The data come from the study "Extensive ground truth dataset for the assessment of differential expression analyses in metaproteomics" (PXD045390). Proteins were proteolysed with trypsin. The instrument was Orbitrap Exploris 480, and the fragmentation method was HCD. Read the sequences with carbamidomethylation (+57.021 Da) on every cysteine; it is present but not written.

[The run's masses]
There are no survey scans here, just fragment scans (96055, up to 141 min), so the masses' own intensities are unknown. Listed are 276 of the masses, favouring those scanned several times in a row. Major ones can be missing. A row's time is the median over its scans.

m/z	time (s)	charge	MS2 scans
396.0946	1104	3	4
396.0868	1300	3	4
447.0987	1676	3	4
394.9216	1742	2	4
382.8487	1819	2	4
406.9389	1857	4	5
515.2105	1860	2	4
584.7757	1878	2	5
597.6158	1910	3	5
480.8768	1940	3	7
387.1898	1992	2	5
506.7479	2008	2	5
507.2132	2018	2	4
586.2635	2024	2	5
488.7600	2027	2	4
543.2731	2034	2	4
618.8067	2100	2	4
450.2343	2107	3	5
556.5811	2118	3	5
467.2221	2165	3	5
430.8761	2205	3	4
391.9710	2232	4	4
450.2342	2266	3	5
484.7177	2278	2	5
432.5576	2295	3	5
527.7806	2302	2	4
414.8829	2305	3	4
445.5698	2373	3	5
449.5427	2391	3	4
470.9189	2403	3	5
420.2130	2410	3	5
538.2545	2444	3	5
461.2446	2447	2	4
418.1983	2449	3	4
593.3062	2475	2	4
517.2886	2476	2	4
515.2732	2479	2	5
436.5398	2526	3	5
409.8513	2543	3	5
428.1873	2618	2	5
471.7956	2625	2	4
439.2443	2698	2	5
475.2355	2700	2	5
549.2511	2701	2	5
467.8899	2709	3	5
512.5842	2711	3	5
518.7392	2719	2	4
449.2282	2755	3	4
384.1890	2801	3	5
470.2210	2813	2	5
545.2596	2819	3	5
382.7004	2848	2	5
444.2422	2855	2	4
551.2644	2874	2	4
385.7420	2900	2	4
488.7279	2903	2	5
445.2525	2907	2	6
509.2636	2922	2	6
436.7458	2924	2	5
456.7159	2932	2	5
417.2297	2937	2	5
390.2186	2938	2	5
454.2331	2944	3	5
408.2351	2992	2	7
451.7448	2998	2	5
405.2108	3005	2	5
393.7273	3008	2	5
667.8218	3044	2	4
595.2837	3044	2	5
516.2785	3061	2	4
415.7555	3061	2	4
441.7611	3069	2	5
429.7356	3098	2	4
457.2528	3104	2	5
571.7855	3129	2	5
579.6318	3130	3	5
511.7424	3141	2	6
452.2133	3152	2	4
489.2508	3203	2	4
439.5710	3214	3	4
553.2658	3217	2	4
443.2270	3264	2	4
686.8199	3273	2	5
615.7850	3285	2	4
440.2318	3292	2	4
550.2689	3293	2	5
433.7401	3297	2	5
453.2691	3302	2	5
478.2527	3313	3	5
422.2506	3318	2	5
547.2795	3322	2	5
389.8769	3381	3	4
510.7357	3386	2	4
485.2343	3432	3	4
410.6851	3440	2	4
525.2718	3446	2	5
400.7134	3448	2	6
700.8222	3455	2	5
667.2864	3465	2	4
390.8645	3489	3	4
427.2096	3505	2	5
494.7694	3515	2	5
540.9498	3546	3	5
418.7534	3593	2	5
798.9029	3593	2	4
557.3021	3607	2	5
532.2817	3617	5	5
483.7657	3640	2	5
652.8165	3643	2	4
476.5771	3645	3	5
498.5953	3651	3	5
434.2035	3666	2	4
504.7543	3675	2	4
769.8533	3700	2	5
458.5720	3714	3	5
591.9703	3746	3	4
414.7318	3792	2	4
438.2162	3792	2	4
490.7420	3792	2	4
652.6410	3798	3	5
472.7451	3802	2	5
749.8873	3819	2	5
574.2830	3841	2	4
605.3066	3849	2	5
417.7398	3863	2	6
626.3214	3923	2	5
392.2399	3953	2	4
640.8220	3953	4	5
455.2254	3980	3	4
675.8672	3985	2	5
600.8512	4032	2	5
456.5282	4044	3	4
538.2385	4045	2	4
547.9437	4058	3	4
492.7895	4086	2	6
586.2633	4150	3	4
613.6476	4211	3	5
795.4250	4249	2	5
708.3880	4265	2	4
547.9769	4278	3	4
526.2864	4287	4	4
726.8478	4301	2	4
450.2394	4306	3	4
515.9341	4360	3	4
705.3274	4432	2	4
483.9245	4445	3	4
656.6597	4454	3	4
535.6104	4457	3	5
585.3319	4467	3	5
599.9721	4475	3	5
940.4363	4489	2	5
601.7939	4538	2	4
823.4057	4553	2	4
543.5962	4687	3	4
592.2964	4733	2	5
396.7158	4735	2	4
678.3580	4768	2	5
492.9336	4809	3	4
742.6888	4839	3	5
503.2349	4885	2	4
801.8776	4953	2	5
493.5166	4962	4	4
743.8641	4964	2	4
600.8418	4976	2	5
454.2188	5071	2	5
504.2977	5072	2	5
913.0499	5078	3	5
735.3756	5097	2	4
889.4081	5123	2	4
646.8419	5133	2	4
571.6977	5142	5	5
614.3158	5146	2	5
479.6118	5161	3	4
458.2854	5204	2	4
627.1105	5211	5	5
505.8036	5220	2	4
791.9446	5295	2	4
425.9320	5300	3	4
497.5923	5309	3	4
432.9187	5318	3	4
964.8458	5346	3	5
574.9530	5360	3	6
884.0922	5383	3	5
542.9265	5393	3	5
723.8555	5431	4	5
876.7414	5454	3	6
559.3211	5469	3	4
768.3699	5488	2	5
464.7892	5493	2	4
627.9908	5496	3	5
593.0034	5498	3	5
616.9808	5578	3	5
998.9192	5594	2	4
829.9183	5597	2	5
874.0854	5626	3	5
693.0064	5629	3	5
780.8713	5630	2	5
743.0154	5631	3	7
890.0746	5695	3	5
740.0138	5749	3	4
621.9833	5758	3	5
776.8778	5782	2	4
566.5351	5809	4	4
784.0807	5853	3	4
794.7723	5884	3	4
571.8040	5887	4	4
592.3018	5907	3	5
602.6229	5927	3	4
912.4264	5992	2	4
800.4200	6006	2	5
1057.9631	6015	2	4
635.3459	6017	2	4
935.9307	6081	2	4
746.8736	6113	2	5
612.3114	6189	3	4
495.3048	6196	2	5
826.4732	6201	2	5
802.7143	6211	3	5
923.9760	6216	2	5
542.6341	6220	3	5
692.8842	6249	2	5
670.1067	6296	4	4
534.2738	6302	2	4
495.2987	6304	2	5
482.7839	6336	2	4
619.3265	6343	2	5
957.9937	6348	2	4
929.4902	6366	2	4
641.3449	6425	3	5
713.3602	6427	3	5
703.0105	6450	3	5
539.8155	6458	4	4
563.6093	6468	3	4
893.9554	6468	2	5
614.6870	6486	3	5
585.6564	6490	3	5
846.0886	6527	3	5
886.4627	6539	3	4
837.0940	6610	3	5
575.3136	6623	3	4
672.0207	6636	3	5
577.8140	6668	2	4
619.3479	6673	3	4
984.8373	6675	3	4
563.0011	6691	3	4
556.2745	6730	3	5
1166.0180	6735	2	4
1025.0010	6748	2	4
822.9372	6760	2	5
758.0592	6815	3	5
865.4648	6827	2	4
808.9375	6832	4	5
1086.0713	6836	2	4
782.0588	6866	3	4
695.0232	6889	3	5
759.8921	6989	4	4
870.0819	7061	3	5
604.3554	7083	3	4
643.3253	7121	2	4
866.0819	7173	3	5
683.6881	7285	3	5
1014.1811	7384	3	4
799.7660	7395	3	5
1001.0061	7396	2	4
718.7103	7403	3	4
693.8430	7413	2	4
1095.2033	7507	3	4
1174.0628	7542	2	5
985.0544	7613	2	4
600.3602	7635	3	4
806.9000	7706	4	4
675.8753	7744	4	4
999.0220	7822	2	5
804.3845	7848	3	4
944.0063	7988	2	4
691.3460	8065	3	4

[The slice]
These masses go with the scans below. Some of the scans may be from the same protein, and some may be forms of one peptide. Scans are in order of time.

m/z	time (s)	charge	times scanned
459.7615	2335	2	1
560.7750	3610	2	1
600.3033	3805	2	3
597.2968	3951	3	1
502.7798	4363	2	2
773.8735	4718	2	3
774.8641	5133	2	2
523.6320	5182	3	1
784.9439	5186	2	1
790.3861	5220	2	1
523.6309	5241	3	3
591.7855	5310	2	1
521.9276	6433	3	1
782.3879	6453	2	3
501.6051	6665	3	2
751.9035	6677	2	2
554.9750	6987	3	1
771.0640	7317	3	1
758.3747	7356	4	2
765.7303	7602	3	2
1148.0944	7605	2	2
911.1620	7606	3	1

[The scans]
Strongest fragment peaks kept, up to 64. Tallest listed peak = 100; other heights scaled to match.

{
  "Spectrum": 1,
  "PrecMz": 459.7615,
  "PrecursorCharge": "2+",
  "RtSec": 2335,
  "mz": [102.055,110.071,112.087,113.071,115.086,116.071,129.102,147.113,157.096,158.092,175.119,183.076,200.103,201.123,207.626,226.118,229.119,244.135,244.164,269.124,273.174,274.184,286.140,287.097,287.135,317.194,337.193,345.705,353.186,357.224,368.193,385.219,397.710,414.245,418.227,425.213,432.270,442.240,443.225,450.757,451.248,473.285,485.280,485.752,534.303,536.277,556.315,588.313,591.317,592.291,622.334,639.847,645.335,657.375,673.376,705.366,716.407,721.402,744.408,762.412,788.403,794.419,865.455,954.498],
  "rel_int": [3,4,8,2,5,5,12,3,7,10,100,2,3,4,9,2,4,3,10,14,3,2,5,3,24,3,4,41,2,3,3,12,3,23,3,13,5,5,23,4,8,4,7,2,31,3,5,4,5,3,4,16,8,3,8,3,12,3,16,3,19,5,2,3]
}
Fragment annotation: none
Match: none found
A peptide near this m/z would explain some peaks: VPARPAETAAPAAR [z=3] - y1 175.12, y3 317.19, y4 414.25, y5 485.28, b7 721.40, y10 954.50

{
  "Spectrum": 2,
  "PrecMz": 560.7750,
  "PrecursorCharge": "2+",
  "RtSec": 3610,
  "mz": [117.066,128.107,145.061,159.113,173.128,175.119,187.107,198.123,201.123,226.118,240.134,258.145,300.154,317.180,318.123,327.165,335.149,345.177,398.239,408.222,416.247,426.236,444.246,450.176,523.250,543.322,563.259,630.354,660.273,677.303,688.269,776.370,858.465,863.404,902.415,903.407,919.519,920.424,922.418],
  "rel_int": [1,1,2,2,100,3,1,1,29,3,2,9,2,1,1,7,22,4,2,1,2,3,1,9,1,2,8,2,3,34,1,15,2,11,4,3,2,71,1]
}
Fragment annotation:
175.12 → y1
335.15 → y2
450.18 → y3
563.26 → y4
677.30 → y5
776.37 → y6
863.40 → y7
920.42 → y8
201.12 → b2
258.15 → b3
345.18 → b4
444.25 → b5
318.12 → y2-NH3
660.27 → y5-NH3
902.42 → y8-H2O
240.13 → b3-H2O
327.17 → b4-H2O
426.24 → b5-H2O
173.13 → a2
317.18 → a4
416.25 → a5
117.07 → internal-GS-CO
145.06 → internal-GS
159.11 → internal-SV-CO
187.11 → internal-SV
Match: SLGSVNLDCR
Reliability: near certain, 99%
Protein: NADH-quinone oxidoreductase (nqo3, Q1MIK8, Rhizobium johnstonii)

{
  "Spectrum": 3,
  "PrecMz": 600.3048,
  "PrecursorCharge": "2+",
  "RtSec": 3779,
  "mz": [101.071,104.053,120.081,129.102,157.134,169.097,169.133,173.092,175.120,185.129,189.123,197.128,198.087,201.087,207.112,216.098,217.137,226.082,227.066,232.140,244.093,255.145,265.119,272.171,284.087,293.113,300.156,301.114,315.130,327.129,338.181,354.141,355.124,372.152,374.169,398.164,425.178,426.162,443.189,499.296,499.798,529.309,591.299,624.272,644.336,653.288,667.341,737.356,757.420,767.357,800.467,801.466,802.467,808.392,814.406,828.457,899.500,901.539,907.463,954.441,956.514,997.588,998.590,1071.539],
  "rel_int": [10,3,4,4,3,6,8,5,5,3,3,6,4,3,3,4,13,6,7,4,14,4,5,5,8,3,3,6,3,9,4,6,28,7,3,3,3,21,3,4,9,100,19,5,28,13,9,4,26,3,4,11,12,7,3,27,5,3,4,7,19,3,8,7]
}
Fragment annotation:
175.12 → y1
232.14 → y2
529.31 → y5
644.34 → y6
757.42 → y7
828.46 → y8
899.50 → y9
956.51 → y10
1071.54 → y11
244.09 → b2
301.11 → b3
372.15 → b4
443.19 → b5
226.08 → b2-H2O
227.07 → b2-NH3
284.09 → b3-NH3
354.14 → b4-H2O
355.12 → b4-NH3
425.18 → b5-H2O
426.16 → b5-NH3
653.29 → b7-H2O
101.07 → a1
216.10 → a2
591.30 → precursor-H2O 2+
157.13 → internal-AL-CO
185.13 → internal-AL
300.16 → internal-ALD
315.13 → internal-DGAA
Match: QDGAALDPSLGR
Reliability: near certain, 99%
Protein: NADH-quinone oxidoreductase (nqo3, Q1MIK8, Rhizobium johnstonii)

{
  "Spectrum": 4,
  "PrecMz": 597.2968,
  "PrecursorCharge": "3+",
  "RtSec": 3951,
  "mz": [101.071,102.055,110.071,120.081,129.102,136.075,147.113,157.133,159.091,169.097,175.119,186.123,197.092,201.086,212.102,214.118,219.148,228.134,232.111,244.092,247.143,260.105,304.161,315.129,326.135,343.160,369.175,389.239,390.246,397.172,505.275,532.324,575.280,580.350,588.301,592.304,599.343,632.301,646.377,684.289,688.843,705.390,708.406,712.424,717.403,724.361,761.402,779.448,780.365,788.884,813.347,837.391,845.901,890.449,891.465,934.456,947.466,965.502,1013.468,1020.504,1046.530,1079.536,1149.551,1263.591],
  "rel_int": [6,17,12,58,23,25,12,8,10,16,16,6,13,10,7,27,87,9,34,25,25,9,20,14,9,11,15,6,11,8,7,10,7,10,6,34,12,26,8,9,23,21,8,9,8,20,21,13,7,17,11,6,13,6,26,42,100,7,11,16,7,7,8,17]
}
Fragment annotation:
175.12 → y1
390.25 → y3
505.28 → y4
592.30 → y5
705.39 → y6
891.47 → y7
1020.50 → y8
1149.55 → y9
575.28 → y9 2+
1263.59 → y10
632.30 → y10 2+
688.84 → y11 2+
724.36 → y12 2+
788.88 → y13 2+
845.90 → y14 2+
214.12 → b2
343.16 → b3
780.37 → y13-NH3 2+
837.39 → y14-NH3 2+
197.09 → b2-NH3
326.14 → b3-NH3
397.17 → b4-NH3
186.12 → a2
315.13 → internal-NEA
102.06 → imm(E)
159.09 → imm(W)
Match: VNEAINEEWISDKSR
Reliability: near certain, 99%
Protein: NADH-quinone oxidoreductase (nqo3, Q1MIK8, Rhizobium johnstonii)
Likely co-fragmented peptide: FVGEDGTVIEK [z=2] - y1 147.11, b2 247.14, y3 389.24, y6 646.38, y7 761.40, y8 890.45, y9 947.47, y10 1046.53

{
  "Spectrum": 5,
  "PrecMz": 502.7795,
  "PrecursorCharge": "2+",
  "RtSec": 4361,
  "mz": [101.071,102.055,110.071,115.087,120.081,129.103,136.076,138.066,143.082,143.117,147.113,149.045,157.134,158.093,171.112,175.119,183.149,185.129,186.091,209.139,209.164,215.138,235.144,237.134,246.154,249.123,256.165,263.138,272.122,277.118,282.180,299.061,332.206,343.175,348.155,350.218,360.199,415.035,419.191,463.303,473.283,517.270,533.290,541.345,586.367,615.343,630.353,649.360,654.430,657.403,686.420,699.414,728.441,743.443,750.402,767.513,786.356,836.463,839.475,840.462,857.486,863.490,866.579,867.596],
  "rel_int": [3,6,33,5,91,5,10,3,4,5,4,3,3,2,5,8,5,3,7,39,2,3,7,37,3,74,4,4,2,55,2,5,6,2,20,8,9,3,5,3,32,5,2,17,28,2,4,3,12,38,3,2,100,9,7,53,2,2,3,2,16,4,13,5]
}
Fragment annotation:
175.12 → y1
246.15 → y2
360.20 → y3
473.28 → y4
586.37 → y5
657.40 → y6
728.44 → y7
857.49 → y8
277.12 → b2
348.16 → b3
419.19 → b4
158.09 → y1-NH3
343.18 → y3-NH3
839.48 → y8-H2O
840.46 → y8-NH3
249.12 → a2
115.09 → internal-AA-CO
143.08 → internal-AA
157.13 → internal-AI-CO
185.13 → internal-AI
256.17 → internal-AAI
272.12 → internal-EAA
102.06 → imm(E)
120.08 → imm(F)
Match: FEAAILNAR
Reliability: near certain, 99%
Protein: NADH-quinone oxidoreductase (nqo3, Q1MIK8, Rhizobium johnstonii)
Likely co-fragmented peptide: HVILPIVGR [z=2] - b2 237.13, b3 350.22, b4 463.30, y5 541.35, y6 654.43, y7 767.51, y8 866.58

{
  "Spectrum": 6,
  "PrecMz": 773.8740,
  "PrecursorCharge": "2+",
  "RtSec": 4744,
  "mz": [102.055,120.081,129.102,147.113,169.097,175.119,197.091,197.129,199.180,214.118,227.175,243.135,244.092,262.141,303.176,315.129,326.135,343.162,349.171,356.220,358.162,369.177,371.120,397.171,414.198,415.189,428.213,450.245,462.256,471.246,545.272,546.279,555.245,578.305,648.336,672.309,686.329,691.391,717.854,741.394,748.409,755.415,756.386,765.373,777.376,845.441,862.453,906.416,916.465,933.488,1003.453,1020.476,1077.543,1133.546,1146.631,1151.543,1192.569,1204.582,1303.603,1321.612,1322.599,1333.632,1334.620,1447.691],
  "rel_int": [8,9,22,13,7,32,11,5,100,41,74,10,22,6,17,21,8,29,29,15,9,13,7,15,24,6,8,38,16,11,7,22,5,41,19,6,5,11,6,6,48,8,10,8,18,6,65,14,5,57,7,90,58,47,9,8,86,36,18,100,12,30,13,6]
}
Against scan 4, this peptide measures about 243.14 Da lighter. Shared peaks include scan 4's b2 and b3. Shifted by that mass: scan 4's y3 to 147.11 (y1 here), y4 to 262.14 (y2 here), y5 to 349.17 (y3 here), y6 to 462.26 (y4 here), y7 to 648.34 (y5 here).
Fragment annotation:
147.11 → y1
262.14 → y2
349.17 → y3
462.26 → y4
648.34 → y5
777.38 → y6
906.42 → y7
1133.55 → y9
1204.58 → y10
1333.63 → y11
214.12 → b2
343.16 → b3
414.20 → b4
129.10 → y1-H2O
197.09 → b2-NH3
326.14 → b3-NH3
397.17 → b4-NH3
315.13 → internal-NEA
428.21 → internal-NEAI
102.06 → imm(E)
Match: VNEAINEEWISDK
Reliability: near certain, 99%
Protein: NADH-quinone oxidoreductase (nqo3, Q1MIK8, Rhizobium johnstonii)
Likely co-fragmented peptide: LLEDGSANGLQFQR [z=2] - y1 175.12, b2 227.18, y2 303.18, b3 356.22, y3 450.25, b4 471.25, y4 578.31, y5 691.39, y6 748.41, y7 862.45, y8 933.49, y10 1077.54, y11 1192.57, y12 1321.61

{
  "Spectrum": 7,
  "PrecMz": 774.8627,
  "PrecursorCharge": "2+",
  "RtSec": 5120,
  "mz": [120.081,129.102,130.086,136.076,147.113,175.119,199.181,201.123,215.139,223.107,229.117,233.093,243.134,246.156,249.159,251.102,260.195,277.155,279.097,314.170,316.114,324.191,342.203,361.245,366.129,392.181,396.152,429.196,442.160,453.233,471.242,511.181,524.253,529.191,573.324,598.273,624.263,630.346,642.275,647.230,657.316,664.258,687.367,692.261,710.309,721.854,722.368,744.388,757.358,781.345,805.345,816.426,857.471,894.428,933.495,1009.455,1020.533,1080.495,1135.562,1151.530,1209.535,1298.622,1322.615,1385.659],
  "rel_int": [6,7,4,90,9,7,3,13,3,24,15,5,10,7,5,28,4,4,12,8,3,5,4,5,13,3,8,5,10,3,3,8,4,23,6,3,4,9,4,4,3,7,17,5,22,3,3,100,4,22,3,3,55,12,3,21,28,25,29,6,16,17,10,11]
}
Fragment annotation:
147.11 → y1
260.20 → y2
361.25 → y3
573.32 → y5
630.35 → y6
687.37 → y7
744.39 → y8
857.47 → y9
1020.53 → y10
1135.56 → y11
1298.62 → y12
1385.66 → y13
251.10 → b2
529.19 → b4
692.26 → b5
805.35 → b6
129.10 → y1-H2O
130.09 → y1-NH3
233.09 → b2-H2O
396.15 → b3-H2O
511.18 → b4-H2O
223.11 → a2
664.26 → a5
215.14 → internal-TL
249.16 → internal-YL-CO
277.16 → internal-YL
279.10 → internal-YD
366.13 → internal-SYD
392.18 → internal-DYL
442.16 → internal-YDY
136.08 → imm(Y)
Match: YSYDYLGGGPDTLK
Reliability: near certain, 99%
Protein: NADH-quinone oxidoreductase (nqo3, Q1MIK8, Rhizobium johnstonii)

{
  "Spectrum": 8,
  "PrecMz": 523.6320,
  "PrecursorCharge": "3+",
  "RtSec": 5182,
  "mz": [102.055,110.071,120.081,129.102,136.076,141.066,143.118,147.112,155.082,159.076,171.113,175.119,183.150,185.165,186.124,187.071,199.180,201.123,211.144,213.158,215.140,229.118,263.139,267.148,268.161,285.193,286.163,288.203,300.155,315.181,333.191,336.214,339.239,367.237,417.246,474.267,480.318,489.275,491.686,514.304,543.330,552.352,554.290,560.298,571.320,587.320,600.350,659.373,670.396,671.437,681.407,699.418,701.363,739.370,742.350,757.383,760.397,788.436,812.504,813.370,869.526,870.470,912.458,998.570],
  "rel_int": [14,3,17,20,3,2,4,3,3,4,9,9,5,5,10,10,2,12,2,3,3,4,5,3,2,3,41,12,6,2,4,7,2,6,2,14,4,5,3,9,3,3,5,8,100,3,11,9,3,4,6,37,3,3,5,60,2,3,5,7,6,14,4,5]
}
Fragment annotation:
175.12 → y1
288.20 → y2
417.25 → y3
474.27 → y4
571.32 → y5
286.16 → y5 2+
757.38 → y7
870.47 → y8
186.12 → b2
333.19 → b3
543.33 → b5
600.35 → b6
699.42 → b7
812.50 → b8
869.53 → b9
998.57 → b10
554.29 → y5-NH3
739.37 → y7-H2O
315.18 → b3-H2O
681.41 → b7-H2O
143.12 → internal-IG-CO
155.08 → internal-PG
159.08 → internal-GE-CO
171.11 → internal-IG
183.15 → internal-PI-CO
185.17 → internal-VI-CO
187.07 → internal-GE
211.14 → internal-PI
213.16 → internal-VI
300.16 → internal-IGE
367.24 → internal-PIGV
480.32 → internal-PIGVI
102.06 → imm(E)
120.08 → imm(F)
Match: GKFPIGVIGEPGELR
Reliability: near certain, 99%
Protein: NADH-quinone oxidoreductase (nqo3, Q1MIK8, Rhizobium johnstonii)

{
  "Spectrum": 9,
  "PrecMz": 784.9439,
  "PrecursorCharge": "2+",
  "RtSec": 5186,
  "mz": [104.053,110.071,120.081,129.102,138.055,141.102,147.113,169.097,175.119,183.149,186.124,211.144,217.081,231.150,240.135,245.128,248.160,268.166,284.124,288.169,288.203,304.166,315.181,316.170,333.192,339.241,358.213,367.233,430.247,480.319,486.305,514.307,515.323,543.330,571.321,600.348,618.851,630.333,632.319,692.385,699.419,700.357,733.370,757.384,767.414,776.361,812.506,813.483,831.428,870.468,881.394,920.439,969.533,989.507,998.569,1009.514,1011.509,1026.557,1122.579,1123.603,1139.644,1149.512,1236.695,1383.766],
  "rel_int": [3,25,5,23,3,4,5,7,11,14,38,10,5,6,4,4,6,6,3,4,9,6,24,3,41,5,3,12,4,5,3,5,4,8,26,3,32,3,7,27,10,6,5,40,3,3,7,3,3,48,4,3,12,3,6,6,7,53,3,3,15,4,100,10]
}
Same neutral mass as scan 8, at another charge and at about the same time. Recurring here: that scan's b7, b8, b10, y1, y2, y5, y7 and y8.
Fragment annotation:
175.12 → y1
288.20 → y2
571.32 → y5
700.36 → y6
757.38 → y7
870.47 → y8
969.53 → y9
1026.56 → y10
1139.64 → y11
1236.70 → y12
618.85 → y12 2+
1383.77 → y13
692.39 → y13 2+
186.12 → b2
333.19 → b3
430.25 → b4
543.33 → b5
600.35 → b6
699.42 → b7
812.51 → b8
998.57 → b10
169.10 → b2-NH3
315.18 → b3-H2O
183.15 → internal-PI-CO
211.14 → internal-PI
245.13 → internal-FP
268.17 → internal-PIG
284.12 → internal-GEP
358.21 → internal-FPI
367.23 → internal-PIGV
480.32 → internal-PIGVI
486.31 → internal-KFPI
120.08 → imm(F)
Match: GKFPIGVIGEPGELR
Reliability: near certain, 99%
Protein: NADH-quinone oxidoreductase (nqo3, Q1MIK8, Rhizobium johnstonii)

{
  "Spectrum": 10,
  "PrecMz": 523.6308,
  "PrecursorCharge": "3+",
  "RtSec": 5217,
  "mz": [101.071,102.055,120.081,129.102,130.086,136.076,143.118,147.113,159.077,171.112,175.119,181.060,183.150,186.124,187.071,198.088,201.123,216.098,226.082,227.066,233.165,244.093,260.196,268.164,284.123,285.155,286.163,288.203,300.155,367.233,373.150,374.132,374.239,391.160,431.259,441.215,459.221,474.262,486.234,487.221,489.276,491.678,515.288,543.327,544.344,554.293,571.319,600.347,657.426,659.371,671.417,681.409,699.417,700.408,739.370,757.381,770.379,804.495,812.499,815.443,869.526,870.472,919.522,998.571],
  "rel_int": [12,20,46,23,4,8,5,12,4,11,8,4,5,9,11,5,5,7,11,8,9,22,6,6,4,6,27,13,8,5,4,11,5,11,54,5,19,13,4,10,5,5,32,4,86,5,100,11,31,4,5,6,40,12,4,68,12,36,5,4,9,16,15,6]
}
Same neutral mass as scan 9, at another charge. Shared peaks include that scan's b7, b8, b10, y1, y2, y5, y7 and y8.
Fragment annotation:
175.12 → y1
288.20 → y2
474.26 → y4
571.32 → y5
286.16 → y5 2+
757.38 → y7
870.47 → y8
186.12 → b2
543.33 → b5
600.35 → b6
699.42 → b7
812.50 → b8
869.53 → b9
998.57 → b10
554.29 → y5-NH3
739.37 → y7-H2O
681.41 → b7-H2O
268.16 → internal-PIG
284.12 → internal-GEP
300.16 → internal-IGE
367.23 → internal-PIGV
102.06 → imm(E)
120.08 → imm(F)
Match: GKFPIGVIGEPGELR
Reliability: near certain, 99%
Protein: NADH-quinone oxidoreductase (nqo3, Q1MIK8, Rhizobium johnstonii)
Likely co-fragmented peptide: QDFILGNIK [z=2] - y1 147.11, b2 244.09, y2 260.20, y3 374.24, b3 391.16, y4 431.26, y5 544.34, y6 657.43, y7 804.50, y8 919.52

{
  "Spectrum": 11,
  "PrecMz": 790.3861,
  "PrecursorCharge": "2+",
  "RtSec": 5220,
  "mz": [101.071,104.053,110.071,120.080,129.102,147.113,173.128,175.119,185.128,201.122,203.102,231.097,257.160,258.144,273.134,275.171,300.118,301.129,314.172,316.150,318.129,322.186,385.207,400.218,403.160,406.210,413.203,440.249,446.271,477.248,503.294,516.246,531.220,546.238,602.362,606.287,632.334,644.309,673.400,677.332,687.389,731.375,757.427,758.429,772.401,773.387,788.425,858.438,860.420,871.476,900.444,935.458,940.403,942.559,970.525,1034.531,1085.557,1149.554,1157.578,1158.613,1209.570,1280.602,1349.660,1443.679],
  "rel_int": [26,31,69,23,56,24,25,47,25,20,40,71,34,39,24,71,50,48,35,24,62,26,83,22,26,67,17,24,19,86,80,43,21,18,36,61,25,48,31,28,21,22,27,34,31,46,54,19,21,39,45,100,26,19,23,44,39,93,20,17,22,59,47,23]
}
Fragment annotation:
175.12 → y1
446.27 → y4
503.29 → y5
602.36 → y6
673.40 → y7
788.43 → y8
935.46 → y9
1034.53 → y10
1149.55 → y11
1349.66 → y13
231.10 → b2
318.13 → b3
546.24 → b5
970.53 → y10-CH4SO
1085.56 → y11-CH4SO
300.12 → b3-H2O
413.20 → b4-H2O
203.10 → a2
316.15 → internal-SID
104.05 → imm(M)
Match: TESIDVM(ox)DAVGSAIR
Reliability: near certain, 99%
Protein: NADH-quinone oxidoreductase (nqo3, Q1MIK8, Rhizobium johnstonii)

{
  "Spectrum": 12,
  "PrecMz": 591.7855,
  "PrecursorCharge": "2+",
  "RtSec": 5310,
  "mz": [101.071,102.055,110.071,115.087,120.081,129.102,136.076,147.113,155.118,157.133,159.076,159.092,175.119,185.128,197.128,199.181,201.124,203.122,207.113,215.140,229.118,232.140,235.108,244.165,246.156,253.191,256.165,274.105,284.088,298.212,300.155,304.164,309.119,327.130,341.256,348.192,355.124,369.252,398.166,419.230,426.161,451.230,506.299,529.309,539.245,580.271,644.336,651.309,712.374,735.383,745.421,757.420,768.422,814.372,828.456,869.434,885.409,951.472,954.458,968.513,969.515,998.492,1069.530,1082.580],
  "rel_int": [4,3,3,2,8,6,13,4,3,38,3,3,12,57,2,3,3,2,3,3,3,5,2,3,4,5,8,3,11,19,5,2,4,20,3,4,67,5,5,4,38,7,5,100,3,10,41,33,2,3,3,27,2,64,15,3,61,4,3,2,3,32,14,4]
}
Against scan 3, the neutral mass is about 17.04 Da lighter. Recurring here: scan 3's y1, y2, y5, y6, y7 and y8. Shifted by that mass: that scan's b5 to 426.16.
Fragment annotation:
175.12 → y1
232.14 → y2
529.31 → y5
644.34 → y6
757.42 → y7
828.46 → y8
284.09 → b3
355.12 → b4
426.16 → b5
539.25 → b6
327.13 → a4
398.17 → a5
256.17 → internal-AAL
300.16 → internal-ALD
101.07 → imm(Q)
Match: (pyro)-QDGAALDPSLGR
Reliability: very likely, 90%
Protein: NADH-quinone oxidoreductase (nqo3, Q1MIK8, Rhizobium johnstonii)
Likely co-fragmented peptide: LALAYAEFER [z=2] - b2 185.13, b3 298.21, b4 369.25, y3 451.23, y4 580.27, y5 651.31, y6 814.37, y7 885.41, y8 998.49, y9 1069.53

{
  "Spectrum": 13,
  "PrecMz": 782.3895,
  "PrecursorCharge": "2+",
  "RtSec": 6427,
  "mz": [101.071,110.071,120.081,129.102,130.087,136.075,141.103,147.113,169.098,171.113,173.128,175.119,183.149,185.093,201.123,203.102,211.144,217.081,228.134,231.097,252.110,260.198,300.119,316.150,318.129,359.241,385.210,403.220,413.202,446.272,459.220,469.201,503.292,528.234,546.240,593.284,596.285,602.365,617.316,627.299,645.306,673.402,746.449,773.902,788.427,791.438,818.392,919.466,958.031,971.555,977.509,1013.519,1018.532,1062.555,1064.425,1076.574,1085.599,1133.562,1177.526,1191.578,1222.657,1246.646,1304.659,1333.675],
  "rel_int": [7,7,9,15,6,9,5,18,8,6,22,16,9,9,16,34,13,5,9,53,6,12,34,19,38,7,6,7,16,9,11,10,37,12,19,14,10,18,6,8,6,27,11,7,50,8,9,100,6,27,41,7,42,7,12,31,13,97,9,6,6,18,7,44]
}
Compared with scan 11, this peptide measures about 15.99 Da lighter. The peaks in common include scan 11's b3, b5, y1, y4, y5, y6, y7 and y8. Moved by the same mass: scan 11's y9 to 919.47, y10 to 1018.53, y11 to 1133.56, y13 to 1333.68.
Fragment annotation:
175.12 → y1
359.24 → y3
446.27 → y4
503.29 → y5
602.37 → y6
673.40 → y7
788.43 → y8
919.47 → y9
1018.53 → y10
1133.56 → y11
1246.65 → y12
1333.68 → y13
231.10 → b2
318.13 → b3
546.24 → b5
645.31 → b6
300.12 → b3-H2O
413.20 → b4-H2O
528.23 → b5-H2O
627.30 → b6-H2O
203.10 → a2
617.32 → a6
171.11 → internal-AV
173.13 → internal-SI-CO
201.12 → internal-SI
217.08 → internal-ES
228.13 → internal-AVG
316.15 → internal-SID
Match: TESIDVMDAVGSAIR
Reliability: near certain, 99%
Protein: NADH-quinone oxidoreductase (nqo3, Q1MIK8, Rhizobium johnstonii)

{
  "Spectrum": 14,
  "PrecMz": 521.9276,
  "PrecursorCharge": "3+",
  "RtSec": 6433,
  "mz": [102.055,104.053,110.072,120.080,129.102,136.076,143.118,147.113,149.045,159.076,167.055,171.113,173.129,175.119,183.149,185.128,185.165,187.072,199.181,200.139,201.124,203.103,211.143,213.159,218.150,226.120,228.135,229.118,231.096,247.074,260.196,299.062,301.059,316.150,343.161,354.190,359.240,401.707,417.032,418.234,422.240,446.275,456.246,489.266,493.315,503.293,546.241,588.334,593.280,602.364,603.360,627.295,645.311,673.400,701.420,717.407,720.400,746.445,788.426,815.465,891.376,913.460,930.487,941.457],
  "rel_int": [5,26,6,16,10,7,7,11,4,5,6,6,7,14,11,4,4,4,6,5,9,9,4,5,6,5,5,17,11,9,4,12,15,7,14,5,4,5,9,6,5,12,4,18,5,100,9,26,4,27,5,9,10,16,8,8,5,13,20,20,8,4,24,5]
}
The same neutral mass as scan 13, in a different charge state and at about the same time. The peaks in common include scan 13's b6, y1, y3, y4, y5, y6, y7 and y8.
Fragment annotation:
175.12 → y1
359.24 → y3
446.28 → y4
503.29 → y5
602.36 → y6
673.40 → y7
788.43 → y8
231.10 → b2
546.24 → b5
645.31 → b6
891.38 → b8
627.30 → b6-H2O
203.10 → a2
228.14 → internal-AVG
316.15 → internal-SID
343.16 → internal-DAVG
102.06 → imm(E)
104.05 → imm(M)
Match: TESIDVMDAVGSAIR
Reliability: near certain, 99%
Protein: NADH-quinone oxidoreductase (nqo3, Q1MIK8, Rhizobium johnstonii)

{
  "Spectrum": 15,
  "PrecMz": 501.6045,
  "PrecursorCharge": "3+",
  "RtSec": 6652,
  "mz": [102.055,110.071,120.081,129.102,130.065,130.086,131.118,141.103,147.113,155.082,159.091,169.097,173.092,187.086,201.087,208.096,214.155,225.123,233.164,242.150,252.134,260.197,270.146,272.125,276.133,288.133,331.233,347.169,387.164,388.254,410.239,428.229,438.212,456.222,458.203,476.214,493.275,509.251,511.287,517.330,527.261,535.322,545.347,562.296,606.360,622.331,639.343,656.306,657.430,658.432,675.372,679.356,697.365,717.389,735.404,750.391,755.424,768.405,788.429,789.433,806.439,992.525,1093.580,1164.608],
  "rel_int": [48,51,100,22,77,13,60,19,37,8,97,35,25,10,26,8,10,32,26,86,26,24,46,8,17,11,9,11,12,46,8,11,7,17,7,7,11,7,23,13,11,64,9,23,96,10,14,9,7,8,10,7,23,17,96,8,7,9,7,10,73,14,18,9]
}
Fragment annotation:
147.11 → y1
260.20 → y2
331.23 → y3
388.25 → y4
535.32 → y5
606.36 → y6
735.40 → y7
806.44 → y8
992.53 → y9
1164.61 → y11
242.15 → b2
410.24 → b4
511.29 → b5
697.37 → b6
768.41 → b7
129.10 → y1-H2O
130.09 → y1-NH3
717.39 → y7-H2O
788.43 → y8-H2O
622.33 → y12-H2O 2+
225.12 → b2-NH3
493.28 → b5-H2O
679.36 → b6-H2O
750.39 → b7-H2O
214.16 → a2
141.10 → internal-PA-CO
155.08 → internal-AT-H2O
169.10 → internal-PA
173.09 → internal-AT
201.09 → internal-AE
252.13 → internal-PAT-H2O
270.15 → internal-PAT
272.13 → internal-AEA
276.13 → internal-AFG
288.13 → internal-TW
347.17 → internal-AFGA
387.16 → internal-WAE
456.22 → internal-PATW
458.20 → internal-WAEA
527.26 → internal-PATWA
656.31 → internal-PATWAE
102.06 → imm(E)
120.08 → imm(F)
159.09 → imm(W)
Match: LQPATWAEAFGAIK
Reliability: near certain, 99%
Protein: NADH-quinone oxidoreductase (nqo3, Q1MIK8, Rhizobium johnstonii)

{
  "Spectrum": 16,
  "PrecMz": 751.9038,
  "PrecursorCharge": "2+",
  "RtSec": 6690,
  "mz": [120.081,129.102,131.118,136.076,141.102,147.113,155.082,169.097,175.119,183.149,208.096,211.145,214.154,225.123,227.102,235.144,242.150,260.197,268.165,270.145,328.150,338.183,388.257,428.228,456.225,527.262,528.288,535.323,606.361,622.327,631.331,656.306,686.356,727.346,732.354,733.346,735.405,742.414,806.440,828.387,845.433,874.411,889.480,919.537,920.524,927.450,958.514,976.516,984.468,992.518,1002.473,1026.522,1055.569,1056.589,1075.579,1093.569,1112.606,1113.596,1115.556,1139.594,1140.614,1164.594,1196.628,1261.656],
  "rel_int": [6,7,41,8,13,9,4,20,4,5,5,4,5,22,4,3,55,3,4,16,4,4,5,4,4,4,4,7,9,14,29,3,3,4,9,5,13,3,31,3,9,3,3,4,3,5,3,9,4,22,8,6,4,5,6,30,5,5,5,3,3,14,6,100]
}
Same neutral mass as scan 15, at another charge. Shared peaks include that scan's y2, y4, y5, y6, y7, y8, y9 and y11.
Fragment annotation:
147.11 → y1
260.20 → y2
388.26 → y4
535.32 → y5
606.36 → y6
735.41 → y7
806.44 → y8
992.52 → y9
1093.57 → y10
1164.59 → y11
1261.66 → y12
631.33 → y12 2+
242.15 → b2
1115.56 → b10
129.10 → y1-H2O
622.33 → y12-H2O 2+
686.36 → y13-H2O 2+
225.12 → b2-NH3
214.15 → a2
141.10 → internal-PA-CO
169.10 → internal-PA
270.15 → internal-PAT
456.23 → internal-PATW
527.26 → internal-PATWA
656.31 → internal-PATWAE
120.08 → imm(F)
Match: LQPATWAEAFGAIK
Reliability: near certain, 99%
Protein: NADH-quinone oxidoreductase (nqo3, Q1MIK8, Rhizobium johnstonii)

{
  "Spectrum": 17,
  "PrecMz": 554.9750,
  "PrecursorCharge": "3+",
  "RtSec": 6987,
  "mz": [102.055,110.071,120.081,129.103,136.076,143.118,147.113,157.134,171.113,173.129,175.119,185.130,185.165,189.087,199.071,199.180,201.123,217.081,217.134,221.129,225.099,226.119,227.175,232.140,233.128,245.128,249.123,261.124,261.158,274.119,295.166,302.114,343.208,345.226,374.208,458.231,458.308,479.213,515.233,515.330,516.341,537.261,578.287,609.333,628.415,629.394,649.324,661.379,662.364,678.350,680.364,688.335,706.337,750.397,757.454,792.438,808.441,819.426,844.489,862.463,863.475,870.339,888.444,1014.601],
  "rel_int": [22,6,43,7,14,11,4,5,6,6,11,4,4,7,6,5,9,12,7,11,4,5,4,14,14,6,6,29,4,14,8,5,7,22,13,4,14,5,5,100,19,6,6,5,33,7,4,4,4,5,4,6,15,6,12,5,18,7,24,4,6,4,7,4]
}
Fragment annotation:
175.12 → y1
232.14 → y2
345.23 → y3
458.31 → y4
515.33 → y5
628.42 → y6
757.45 → y7
844.49 → y8
1014.60 → y10
249.12 → b2
479.21 → b4
578.29 → b5
649.32 → b6
706.34 → b7
819.43 → b8
688.34 → b7-H2O
888.44 → b9-H2O
221.13 → a2
678.35 → a7
143.12 → internal-VA-CO
171.11 → internal-VA
173.13 → internal-IS-CO
189.09 → internal-SE-CO
199.07 → internal-SE-H2O
199.18 → internal-LI-CO
201.12 → internal-IS
217.08 → internal-SE
227.18 → internal-LI
102.06 → imm(E)
120.08 → imm(F)
Match: FTTEVAGISELGLIGR
Reliability: near certain, 99%
Protein: NADH-quinone oxidoreductase (nqo3, Q1MIK8, Rhizobium johnstonii)

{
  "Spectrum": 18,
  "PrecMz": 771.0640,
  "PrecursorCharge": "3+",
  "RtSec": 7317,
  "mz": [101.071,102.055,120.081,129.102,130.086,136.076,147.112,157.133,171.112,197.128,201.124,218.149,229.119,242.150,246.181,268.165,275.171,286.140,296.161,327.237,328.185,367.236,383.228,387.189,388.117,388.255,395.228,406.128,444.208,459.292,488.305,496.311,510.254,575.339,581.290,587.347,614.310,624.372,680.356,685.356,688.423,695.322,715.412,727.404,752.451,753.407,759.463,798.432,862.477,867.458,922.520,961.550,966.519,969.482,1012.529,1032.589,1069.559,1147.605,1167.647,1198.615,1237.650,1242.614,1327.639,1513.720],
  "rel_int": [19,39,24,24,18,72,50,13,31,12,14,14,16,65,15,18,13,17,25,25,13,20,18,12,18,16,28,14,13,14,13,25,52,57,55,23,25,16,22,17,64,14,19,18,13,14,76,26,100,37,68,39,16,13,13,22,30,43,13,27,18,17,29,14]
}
Fragment annotation:
147.11 → y1
246.18 → y2
488.31 → y4
575.34 → y5
688.42 → y6
759.46 → y7
922.52 → y8
1069.56 → y9
1198.62 → y10
1327.64 → y11
1513.72 → y13
171.11 → b2
242.15 → b3
614.31 → b7
727.40 → b8
798.43 → b9
1242.61 → b13
129.10 → y1-H2O
130.09 → y1-NH3
867.46 → b10-H2O
966.52 → b11-H2O
201.12 → internal-IS
229.12 → internal-DL
286.14 → internal-GDL
387.19 → internal-DLAS
388.12 → internal-EEM(ox)-H2O
406.13 → internal-EEM(ox)
102.06 → imm(E)
136.08 → imm(Y)
Match: IGAISGDLASVEEM(ox)YALSELVK
Reliability: near certain, 99%
Protein: NADH-quinone oxidoreductase (nqo3, Q1MIK8, Rhizobium johnstonii)

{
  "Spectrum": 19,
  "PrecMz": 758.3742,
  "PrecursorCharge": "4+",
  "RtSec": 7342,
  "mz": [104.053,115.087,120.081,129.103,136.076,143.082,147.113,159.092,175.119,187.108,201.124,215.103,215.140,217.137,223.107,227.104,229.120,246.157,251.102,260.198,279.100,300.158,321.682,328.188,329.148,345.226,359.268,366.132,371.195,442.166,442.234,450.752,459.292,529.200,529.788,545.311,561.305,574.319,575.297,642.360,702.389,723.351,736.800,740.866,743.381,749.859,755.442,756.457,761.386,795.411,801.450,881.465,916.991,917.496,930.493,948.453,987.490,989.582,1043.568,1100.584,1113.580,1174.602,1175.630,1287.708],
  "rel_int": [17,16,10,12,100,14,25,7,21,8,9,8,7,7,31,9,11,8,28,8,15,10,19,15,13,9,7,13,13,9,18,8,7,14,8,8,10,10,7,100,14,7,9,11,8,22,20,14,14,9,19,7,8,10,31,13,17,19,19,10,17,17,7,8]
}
Against scan 7, the neutral mass is about 1481.76 Da heavier. Recurring here: scan 7's b2, b4, y1 and y2.
Fragment annotation:
147.11 → y1
260.20 → y2
359.27 → y3
450.75 → y8 2+
529.79 → y10 2+
1113.58 → y22 2+
251.10 → b2
529.20 → b4
129.10 → y1-H2O
442.23 → y8-NH3 2+
223.11 → a2
328.19 → internal-DLV
366.13 → internal-SYD
442.17 → internal-YDY
120.08 → imm(F)
136.08 → imm(Y)
Match: YSYDYLGGGPDTLKDLVDGTHAFADVLK
Reliability: very likely, 90%
Protein: NADH-quinone oxidoreductase (nqo3, Q1MIK8, Rhizobium johnstonii)

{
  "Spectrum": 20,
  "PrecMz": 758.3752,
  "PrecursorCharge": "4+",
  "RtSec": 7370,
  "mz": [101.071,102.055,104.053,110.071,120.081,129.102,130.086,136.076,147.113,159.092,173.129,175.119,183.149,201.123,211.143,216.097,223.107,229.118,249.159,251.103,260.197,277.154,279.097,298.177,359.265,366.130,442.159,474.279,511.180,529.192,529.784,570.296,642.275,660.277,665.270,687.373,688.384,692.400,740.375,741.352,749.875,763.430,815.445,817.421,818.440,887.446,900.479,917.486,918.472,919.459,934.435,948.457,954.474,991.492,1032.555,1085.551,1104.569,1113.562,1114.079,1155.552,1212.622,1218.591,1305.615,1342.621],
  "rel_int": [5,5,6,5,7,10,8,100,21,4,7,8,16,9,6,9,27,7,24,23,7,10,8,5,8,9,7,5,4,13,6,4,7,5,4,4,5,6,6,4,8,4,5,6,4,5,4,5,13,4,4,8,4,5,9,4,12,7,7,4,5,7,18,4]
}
The same precursor as scan 19 and at about the same time. The peaks in common include scan 19's b2, b4, y1, y2, y3, y10 2+ and y22 2+.
Fragment annotation:
147.11 → y1
260.20 → y2
359.27 → y3
692.40 → y6
763.43 → y7
529.78 → y10 2+
1113.56 → y22 2+
251.10 → b2
529.19 → b4
129.10 → y1-H2O
130.09 → y1-NH3
1104.57 → y22-H2O 2+
511.18 → b4-H2O
223.11 → a2
201.12 → internal-DL-CO
229.12 → internal-DL
249.16 → internal-YL-CO
277.15 → internal-YL
279.10 → internal-YD
366.13 → internal-SYD
442.16 → internal-YDY
110.07 → imm(H)
120.08 → imm(F)
136.08 → imm(Y)
Match: YSYDYLGGGPDTLKDLVDGTHAFADVLK
Reliability: very likely, 90%
Protein: NADH-quinone oxidoreductase (nqo3, Q1MIK8, Rhizobium johnstonii)

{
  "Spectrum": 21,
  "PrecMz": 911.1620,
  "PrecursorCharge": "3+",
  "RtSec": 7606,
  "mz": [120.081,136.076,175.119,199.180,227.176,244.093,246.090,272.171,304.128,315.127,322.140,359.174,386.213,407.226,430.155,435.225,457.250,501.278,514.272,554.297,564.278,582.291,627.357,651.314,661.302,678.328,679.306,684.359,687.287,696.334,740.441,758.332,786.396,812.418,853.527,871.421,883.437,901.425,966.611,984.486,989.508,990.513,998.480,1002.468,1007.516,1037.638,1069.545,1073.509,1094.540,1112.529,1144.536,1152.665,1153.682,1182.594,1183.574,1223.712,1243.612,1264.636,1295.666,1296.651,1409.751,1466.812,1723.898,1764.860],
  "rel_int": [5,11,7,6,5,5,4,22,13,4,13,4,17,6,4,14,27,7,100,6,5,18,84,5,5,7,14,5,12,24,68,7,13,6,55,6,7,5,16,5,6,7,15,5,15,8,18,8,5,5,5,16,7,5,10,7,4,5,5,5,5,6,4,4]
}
Fragment annotation:
175.12 → y1
272.17 → y2
386.21 → y3
457.25 → y4
514.27 → y5
627.36 → y6
740.44 → y7
853.53 → y8
966.61 → y9
1037.64 → y10
1152.67 → y11
1223.71 → y12
1466.81 → y14
322.14 → b3
435.23 → b4
582.29 → b5
696.33 → b6
1007.52 → b9
1094.54 → b10
1764.86 → b17
304.13 → b3-H2O
564.28 → b5-H2O
678.33 → b6-H2O
679.31 → b6-NH3
989.51 → b9-H2O
407.23 → a4
554.30 → a5
199.18 → internal-LL-CO
227.18 → internal-LL
244.09 → internal-DQ
315.13 → internal-DQA
359.17 → internal-FNP
430.16 → internal-DQAD
120.08 → imm(F)
136.08 → imm(Y)
990.51 → b9-H2O iso1
Match: ASYLFNPTISGIDQADALLIIGANPR isolated at M+1
Reliability: very likely, 90%
Protein: NADH-quinone oxidoreductase (nqo3, Q1MIK8, Rhizobium johnstonii)

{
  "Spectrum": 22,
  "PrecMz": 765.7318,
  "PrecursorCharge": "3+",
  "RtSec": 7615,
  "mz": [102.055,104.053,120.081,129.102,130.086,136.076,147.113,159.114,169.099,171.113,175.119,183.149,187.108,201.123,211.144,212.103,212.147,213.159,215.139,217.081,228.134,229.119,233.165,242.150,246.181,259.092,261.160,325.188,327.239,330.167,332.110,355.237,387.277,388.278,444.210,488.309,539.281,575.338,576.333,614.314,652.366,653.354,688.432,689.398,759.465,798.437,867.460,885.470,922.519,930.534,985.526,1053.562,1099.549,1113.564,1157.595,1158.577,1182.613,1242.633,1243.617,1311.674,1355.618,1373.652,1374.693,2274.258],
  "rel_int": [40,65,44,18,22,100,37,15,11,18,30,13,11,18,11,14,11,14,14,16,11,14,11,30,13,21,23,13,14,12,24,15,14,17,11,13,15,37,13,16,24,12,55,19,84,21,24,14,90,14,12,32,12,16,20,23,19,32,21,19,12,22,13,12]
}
Against scan 18, the neutral mass is about 16.00 Da lighter. Shared peaks include scan 18's b13, y1, y2, y4, y5, y6, y7 and y8. Shifted by that mass: that scan's y9 to 1053.56, y10 to 1182.61.
Fragment annotation:
147.11 → y1
246.18 → y2
488.31 → y4
575.34 → y5
688.43 → y6
759.47 → y7
922.52 → y8
1053.56 → y9
1182.61 → y10
1311.67 → y11
171.11 → b2
242.15 → b3
355.24 → b4
614.31 → b7
798.44 → b9
885.47 → b10
1113.56 → b12
1242.63 → b13
1373.65 → b14
129.10 → y1-H2O
130.09 → y1-NH3
867.46 → b10-H2O
327.24 → a4
159.11 → internal-SV-CO
169.10 → internal-SV-H2O
187.11 → internal-SV
201.12 → internal-IS
213.16 → internal-LV
217.08 → internal-SE
229.12 → internal-DL
259.09 → internal-EE
330.17 → internal-LSE
102.06 → imm(E)
104.05 → imm(M)
136.08 → imm(Y)
Match: IGAISGDLASVEEMYALSELVK
Reliability: near certain, 99%
Protein: NADH-quinone oxidoreductase (nqo3, Q1MIK8, Rhizobium johnstonii)

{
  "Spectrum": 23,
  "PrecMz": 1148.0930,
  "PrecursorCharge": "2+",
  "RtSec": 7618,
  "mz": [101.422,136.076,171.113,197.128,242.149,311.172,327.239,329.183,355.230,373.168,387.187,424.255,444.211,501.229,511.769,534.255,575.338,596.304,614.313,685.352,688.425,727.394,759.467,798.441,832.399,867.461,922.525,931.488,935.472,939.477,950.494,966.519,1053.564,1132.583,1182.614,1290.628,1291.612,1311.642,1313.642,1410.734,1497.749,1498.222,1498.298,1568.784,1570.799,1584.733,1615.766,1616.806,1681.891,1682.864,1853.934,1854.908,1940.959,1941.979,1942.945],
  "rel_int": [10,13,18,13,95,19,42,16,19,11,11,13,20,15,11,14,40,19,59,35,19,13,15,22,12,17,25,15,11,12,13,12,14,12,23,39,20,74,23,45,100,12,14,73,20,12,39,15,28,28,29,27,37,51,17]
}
Same neutral mass as scan 22, in a different charge state and at about the same time. Recurring here: scan 22's b7, b9, y5, y6, y7, y8, y9 and y10.
Fragment annotation:
575.34 → y5
688.43 → y6
759.47 → y7
922.53 → y8
1053.56 → y9
1182.61 → y10
1311.64 → y11
1410.73 → y12
1497.75 → y13
1568.78 → y14
1681.89 → y15
1853.93 → y17
1940.96 → y18
171.11 → b2
242.15 → b3
355.23 → b4
614.31 → b7
727.39 → b8
798.44 → b9
424.26 → b5-H2O
596.30 → b7-H2O
867.46 → b10-H2O
966.52 → b11-H2O
327.24 → a4
329.18 → internal-GAIS
387.19 → internal-DLAS
136.08 → imm(Y)
Match: IGAISGDLASVEEMYALSELVK
Reliability: likely, 75%
Close rivals: IGAISGDLASVEEM(ox)FALSELVK (long shot, 25%)
The fragments do not clearly separate these candidates.
Protein: NADH-quinone oxidoreductase (nqo3, Q1MIK8, Rhizobium johnstonii), if the peptide is right

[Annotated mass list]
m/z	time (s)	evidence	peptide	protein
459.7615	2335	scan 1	unknown	-
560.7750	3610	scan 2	SLGSVNLDCR	nqo3
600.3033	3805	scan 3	QDGAALDPSLGR	nqo3
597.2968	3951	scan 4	VNEAINEEWISDKSR	nqo3
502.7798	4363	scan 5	FEAAILNAR	nqo3
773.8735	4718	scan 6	VNEAINEEWISDK	nqo3
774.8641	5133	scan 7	YSYDYLGGGPDTLK	nqo3
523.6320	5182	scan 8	GKFPIGVIGEPGELR	nqo3
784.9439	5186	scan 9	GKFPIGVIGEPGELR	nqo3
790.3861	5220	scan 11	TESIDVM(ox)DAVGSAIR	nqo3
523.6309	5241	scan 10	GKFPIGVIGEPGELR	nqo3
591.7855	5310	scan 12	(pyro)-QDGAALDPSLGR	nqo3
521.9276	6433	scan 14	TESIDVMDAVGSAIR	nqo3
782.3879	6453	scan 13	TESIDVMDAVGSAIR	nqo3
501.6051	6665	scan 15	LQPATWAEAFGAIK	nqo3
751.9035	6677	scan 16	LQPATWAEAFGAIK	nqo3
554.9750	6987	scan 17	FTTEVAGISELGLIGR	nqo3
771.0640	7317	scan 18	IGAISGDLASVEEM(ox)YALSELVK	nqo3
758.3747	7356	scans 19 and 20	YSYDYLGGGPDTLKDLVDGTHAFADVLK	nqo3
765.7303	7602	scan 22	IGAISGDLASVEEMYALSELVK	nqo3
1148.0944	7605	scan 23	IGAISGDLASVEEMYALSELVK (uncertain)	nqo3, if the peptide is right
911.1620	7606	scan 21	ASYLFNPTISGIDQADALLIIGANPR isolated at M+1	nqo3

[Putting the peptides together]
- Scans 2, 3, 4, 5, 6, 7, 8, 9, 10, 11, 12, 13, 14, 15, 16, 17, 18, 19, 20, 21 and 22: 13 peptides of NADH-quinone oxidoreductase (nqo3, Q1MIK8, Rhizobium johnstonii). These scans cover residues 164-179, 227-241, 256-270, 292-305, 316-394 and 402-444 of its 693 residues. Scan 23 may belong here too.